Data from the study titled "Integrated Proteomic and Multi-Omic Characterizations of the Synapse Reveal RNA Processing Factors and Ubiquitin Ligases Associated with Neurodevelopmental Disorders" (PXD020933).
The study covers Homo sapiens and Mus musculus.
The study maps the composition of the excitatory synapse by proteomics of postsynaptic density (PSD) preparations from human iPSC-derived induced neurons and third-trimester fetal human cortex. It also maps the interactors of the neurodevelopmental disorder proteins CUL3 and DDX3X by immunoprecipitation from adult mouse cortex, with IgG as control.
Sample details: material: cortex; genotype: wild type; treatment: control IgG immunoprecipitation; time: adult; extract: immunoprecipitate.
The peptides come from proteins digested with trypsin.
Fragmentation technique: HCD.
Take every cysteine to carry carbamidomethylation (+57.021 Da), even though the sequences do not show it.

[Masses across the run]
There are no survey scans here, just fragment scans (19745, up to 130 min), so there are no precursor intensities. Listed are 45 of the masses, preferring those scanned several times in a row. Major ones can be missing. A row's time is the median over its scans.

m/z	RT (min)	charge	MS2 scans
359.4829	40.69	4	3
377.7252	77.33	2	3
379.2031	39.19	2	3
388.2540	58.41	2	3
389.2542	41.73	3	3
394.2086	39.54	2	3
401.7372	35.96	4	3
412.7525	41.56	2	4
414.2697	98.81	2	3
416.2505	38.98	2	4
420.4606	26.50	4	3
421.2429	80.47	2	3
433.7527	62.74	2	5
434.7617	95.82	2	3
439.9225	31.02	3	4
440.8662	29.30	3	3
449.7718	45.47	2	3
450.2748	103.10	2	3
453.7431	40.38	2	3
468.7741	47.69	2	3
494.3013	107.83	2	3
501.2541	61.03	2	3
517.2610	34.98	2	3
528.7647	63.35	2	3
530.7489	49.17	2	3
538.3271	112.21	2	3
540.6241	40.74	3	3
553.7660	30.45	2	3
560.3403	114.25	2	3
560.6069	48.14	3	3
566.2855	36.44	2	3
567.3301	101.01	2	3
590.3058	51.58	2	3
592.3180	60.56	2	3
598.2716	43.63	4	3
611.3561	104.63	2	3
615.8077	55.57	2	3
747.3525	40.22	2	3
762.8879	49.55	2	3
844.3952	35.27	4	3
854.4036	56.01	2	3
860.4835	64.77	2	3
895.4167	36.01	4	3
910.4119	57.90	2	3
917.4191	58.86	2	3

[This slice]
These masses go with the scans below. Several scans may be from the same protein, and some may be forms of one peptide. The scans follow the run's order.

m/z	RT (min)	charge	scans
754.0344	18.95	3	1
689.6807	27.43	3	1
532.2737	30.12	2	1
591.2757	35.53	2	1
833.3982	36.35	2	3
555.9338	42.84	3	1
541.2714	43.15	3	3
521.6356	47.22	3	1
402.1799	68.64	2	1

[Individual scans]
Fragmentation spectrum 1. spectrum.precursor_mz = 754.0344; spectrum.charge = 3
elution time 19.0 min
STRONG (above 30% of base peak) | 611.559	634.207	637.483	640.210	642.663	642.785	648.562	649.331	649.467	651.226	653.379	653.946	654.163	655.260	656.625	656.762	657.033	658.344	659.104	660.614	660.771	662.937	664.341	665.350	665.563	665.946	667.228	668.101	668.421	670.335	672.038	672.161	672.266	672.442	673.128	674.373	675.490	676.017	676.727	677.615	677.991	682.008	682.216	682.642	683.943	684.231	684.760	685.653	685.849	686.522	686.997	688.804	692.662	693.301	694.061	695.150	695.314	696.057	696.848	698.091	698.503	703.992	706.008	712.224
Candidate sequences: unassigned

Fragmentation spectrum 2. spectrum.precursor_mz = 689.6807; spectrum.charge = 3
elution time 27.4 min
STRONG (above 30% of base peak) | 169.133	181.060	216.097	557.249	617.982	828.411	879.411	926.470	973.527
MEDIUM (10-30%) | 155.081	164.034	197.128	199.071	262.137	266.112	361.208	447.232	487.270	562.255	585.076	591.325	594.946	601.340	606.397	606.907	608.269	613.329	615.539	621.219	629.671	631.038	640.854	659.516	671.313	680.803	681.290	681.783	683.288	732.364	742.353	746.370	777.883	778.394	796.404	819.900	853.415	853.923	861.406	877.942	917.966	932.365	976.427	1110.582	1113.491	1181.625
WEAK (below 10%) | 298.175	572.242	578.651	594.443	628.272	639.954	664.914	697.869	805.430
Candidate sequences:
1. SQPVTCNVAHPATNTKVDK (almost certain)
Peak labels:
* 169.133 = PV-28 internal
* 197.128 = PV internal
* 199.071 = b2-17
* 216.097 = b2
* 262.137 = y2
* 298.175 = PVT internal
* 361.208 = y3
* 487.270 = y9^2+
* 591.325 = y11^2+
* 613.329 = PATNTK internal
* 617.982 = y17^3+
* 640.854 = y12^2+
* 671.313 = PVTCNV internal
* 697.869 = y13^2+
* 777.883 = y14^2+
* 805.430 = y7
* 819.900 = y15-17^2+
* 828.411 = y15^2+
* 853.923 = b16^2+
* 877.942 = y16^2+
* 917.966 = y17-17^2+
* 926.470 = y17^2+
* 973.527 = y9
* 1110.582 = y10
* 1181.625 = y11

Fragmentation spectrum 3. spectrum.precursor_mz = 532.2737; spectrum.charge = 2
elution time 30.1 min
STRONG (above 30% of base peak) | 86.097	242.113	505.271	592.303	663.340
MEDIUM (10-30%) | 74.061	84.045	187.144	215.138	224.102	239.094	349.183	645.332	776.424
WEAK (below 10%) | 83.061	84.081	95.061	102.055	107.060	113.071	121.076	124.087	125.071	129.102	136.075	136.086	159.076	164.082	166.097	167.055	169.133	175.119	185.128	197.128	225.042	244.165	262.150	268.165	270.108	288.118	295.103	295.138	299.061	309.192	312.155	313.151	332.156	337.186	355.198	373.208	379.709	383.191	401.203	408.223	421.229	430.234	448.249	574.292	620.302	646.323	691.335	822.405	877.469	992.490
Candidate sequences:
1. (+27.99)-ASTLASGVSSR (about even)
2. AS(+27.99)TLASGVSSR (less likely)
3. AST(+27.99)LASGVSSR (less likely)
Localization is not certain.
Peak labels, taking the likeliest candidate:
* 74.061 = Imm-T
* 86.097 = Imm-L/I
* 159.076 = a2
* 175.119 = y1
* 185.128 = LA internal
* 187.144 = TL-28 internal
* 197.128 = TL-18 internal
* 215.138 = TL internal
* 262.150 = y2
* 270.108 = b3-18
* 288.118 = b3
* 332.156 = y3-17
* 349.183 = y3
* 373.208 = a4
* 379.709 = y8-18^2+
* 383.191 = b4-18
* 401.203 = b4
* 448.249 = y4
* 505.271 = y5
* 574.292 = y6-18
* 592.303 = y6
* 645.332 = y7-18
* 663.340 = y7
* 776.424 = y8
* 877.469 = y9

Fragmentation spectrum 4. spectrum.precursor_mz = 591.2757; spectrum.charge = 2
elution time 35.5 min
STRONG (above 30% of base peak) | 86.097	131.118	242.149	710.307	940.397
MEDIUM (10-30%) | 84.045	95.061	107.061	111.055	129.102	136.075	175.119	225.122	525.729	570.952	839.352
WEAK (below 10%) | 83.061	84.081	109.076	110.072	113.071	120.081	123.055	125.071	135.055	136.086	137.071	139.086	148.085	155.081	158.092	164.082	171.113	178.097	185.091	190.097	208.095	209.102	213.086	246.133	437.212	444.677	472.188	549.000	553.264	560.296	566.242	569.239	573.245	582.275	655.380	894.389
Candidate sequences:
1. LQTESGEFS(+27.99)R (more likely than not)
2. LQTES(+27.99)GEFSR (less likely)
Localization is not certain.
From: Myosin-2 (Myh2, G3UW82, Mus musculus)
Peak labels, taking the likeliest candidate:
* 84.045 = Imm-E-18
* 86.097 = Imm-L/I
* 120.081 = Imm-F
* 158.092 = y1-17
* 175.119 = y1
* 225.122 = b2-17
* 242.149 = b2
* 437.212 = y3
* 525.729 = y9-18^2+
* 710.307 = y6
* 839.352 = y7
* 940.397 = y8

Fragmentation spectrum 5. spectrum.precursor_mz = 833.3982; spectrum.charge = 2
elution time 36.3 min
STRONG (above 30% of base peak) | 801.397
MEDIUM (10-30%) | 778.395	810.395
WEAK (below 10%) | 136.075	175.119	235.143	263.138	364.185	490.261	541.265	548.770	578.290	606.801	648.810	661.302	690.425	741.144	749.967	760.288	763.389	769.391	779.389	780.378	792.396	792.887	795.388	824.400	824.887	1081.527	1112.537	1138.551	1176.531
Candidate sequences:
1. VYTM(+15.99)GPPREELS(+27.99)SR (less likely)
2. VYTM(+15.99)GPPREELSS(+27.99)R (less likely)
Localization is not certain.
Peak labels, taking the likeliest candidate:
* 136.075 = Imm-Y
* 175.119 = y1
* 235.143 = a2
* 263.138 = b2
* 364.185 = b3
* 490.261 = y4
* 541.265 = y9-17^2+
* 578.290 = y10^2+
* 801.397 = precursor-64^2+
* 824.887 = precursor-17^2+
* 1081.527 = y9-17
* 1112.537 = b10-64
* 1138.551 = y10-17
* 1176.531 = b10

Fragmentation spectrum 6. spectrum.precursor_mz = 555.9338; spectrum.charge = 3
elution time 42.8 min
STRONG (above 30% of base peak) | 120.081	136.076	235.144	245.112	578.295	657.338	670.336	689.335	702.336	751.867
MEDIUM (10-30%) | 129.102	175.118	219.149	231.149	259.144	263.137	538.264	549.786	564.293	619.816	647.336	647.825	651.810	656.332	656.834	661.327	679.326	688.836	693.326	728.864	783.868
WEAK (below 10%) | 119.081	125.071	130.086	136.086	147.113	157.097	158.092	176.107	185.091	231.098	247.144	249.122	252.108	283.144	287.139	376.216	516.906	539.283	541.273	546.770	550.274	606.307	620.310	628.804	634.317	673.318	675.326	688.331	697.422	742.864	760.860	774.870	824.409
Candidate sequences:
1. VYTM(+15.99)GPPREELSS(+27.99)R (about even)
2. VYTM(+15.99)GPPREELS(+27.99)SR (less likely)
Localization is not certain.
Peak labels, taking the likeliest candidate:
* 136.076 = Imm-Y
* 158.092 = y1-17
* 175.118 = y1
* 235.144 = a2
* 263.137 = b2
* 541.273 = y9-17^2+
* 549.786 = y9^2+
* 578.295 = y10^2+
* 619.816 = y11-64^2+
* 651.810 = y11^2+
* 670.336 = y12-64^2+
* 688.836 = b12^2+
* 693.326 = y12-18^2+
* 702.336 = y12^2+
* 751.867 = y13-64^2+
* 774.870 = y13-18^2+
* 783.868 = y13^2+

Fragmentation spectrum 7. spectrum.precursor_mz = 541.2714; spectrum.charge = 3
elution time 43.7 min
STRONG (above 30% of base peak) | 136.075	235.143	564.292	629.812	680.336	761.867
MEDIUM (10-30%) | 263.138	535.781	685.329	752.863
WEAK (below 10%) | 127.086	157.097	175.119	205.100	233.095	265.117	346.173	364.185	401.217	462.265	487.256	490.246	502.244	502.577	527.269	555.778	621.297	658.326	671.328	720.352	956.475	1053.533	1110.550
Candidate sequences:
1. VYTMGPPREELSSR (almost certain)
Peak labels:
* 136.075 = Imm-Y
* 175.119 = y1
* 205.100 = TM-28 internal
* 233.095 = TM internal
* 235.143 = a2
* 263.138 = b2
* 265.117 = YT internal
* 346.173 = b3-18
* 364.185 = b3
* 462.265 = y4
* 487.256 = y8^2+
* 527.269 = y9-17^2+
* 535.781 = y9^2+
* 555.778 = y10-17^2+
* 564.292 = y10^2+
* 621.297 = y11-17^2+
* 629.812 = y11^2+
* 671.328 = y12-18^2+
* 680.336 = y12^2+
* 720.352 = y6
* 752.863 = y13-18^2+
* 761.867 = y13^2+
* 956.475 = y8-17
* 1053.533 = y9-17
* 1110.550 = y10-17

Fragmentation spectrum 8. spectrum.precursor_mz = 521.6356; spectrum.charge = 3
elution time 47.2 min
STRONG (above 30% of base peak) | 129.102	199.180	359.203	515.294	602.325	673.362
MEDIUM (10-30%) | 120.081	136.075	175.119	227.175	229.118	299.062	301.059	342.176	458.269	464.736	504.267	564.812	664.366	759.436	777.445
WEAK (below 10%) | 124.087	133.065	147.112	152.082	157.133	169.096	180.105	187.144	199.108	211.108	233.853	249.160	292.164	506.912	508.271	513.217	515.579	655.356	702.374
Candidate sequences:
1. LIYKASTLASGVPSR (almost certain)
Peak labels:
* 136.075 = Imm-Y
* 175.119 = y1
* 180.105 = y3^2+
* 199.180 = a2
* 227.175 = b2
* 292.164 = YK internal
* 342.176 = y3-17
* 359.203 = y3
* 458.269 = y4
* 515.294 = y5
* 602.325 = y6
* 655.356 = y7-18
* 673.362 = y7
* 759.436 = b7-18
* 777.445 = b7

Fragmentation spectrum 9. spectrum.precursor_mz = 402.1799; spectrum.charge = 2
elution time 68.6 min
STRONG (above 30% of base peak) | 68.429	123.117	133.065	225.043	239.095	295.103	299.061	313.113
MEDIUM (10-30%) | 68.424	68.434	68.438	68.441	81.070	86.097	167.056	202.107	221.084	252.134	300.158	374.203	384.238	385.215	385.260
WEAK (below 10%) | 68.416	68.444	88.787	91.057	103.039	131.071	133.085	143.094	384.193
Candidate sequences: unknown

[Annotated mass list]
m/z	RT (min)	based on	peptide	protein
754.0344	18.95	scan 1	unknown	-
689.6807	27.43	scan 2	SQPVTCNVAHPATNTKVDK	-
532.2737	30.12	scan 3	(+27.99)-ASTLASGVSSR (site uncertain)	-
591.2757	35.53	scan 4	LQTESGEFS(+27.99)R (site uncertain)	Myh2
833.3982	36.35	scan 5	VYTM(+15.99)GPPREELS(+27.99)SR (only a guess)	-
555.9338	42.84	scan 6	VYTM(+15.99)GPPREELSS(+27.99)R (site uncertain)	-
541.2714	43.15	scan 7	VYTMGPPREELSSR	-
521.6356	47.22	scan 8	LIYKASTLASGVPSR	-
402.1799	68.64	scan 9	unknown	-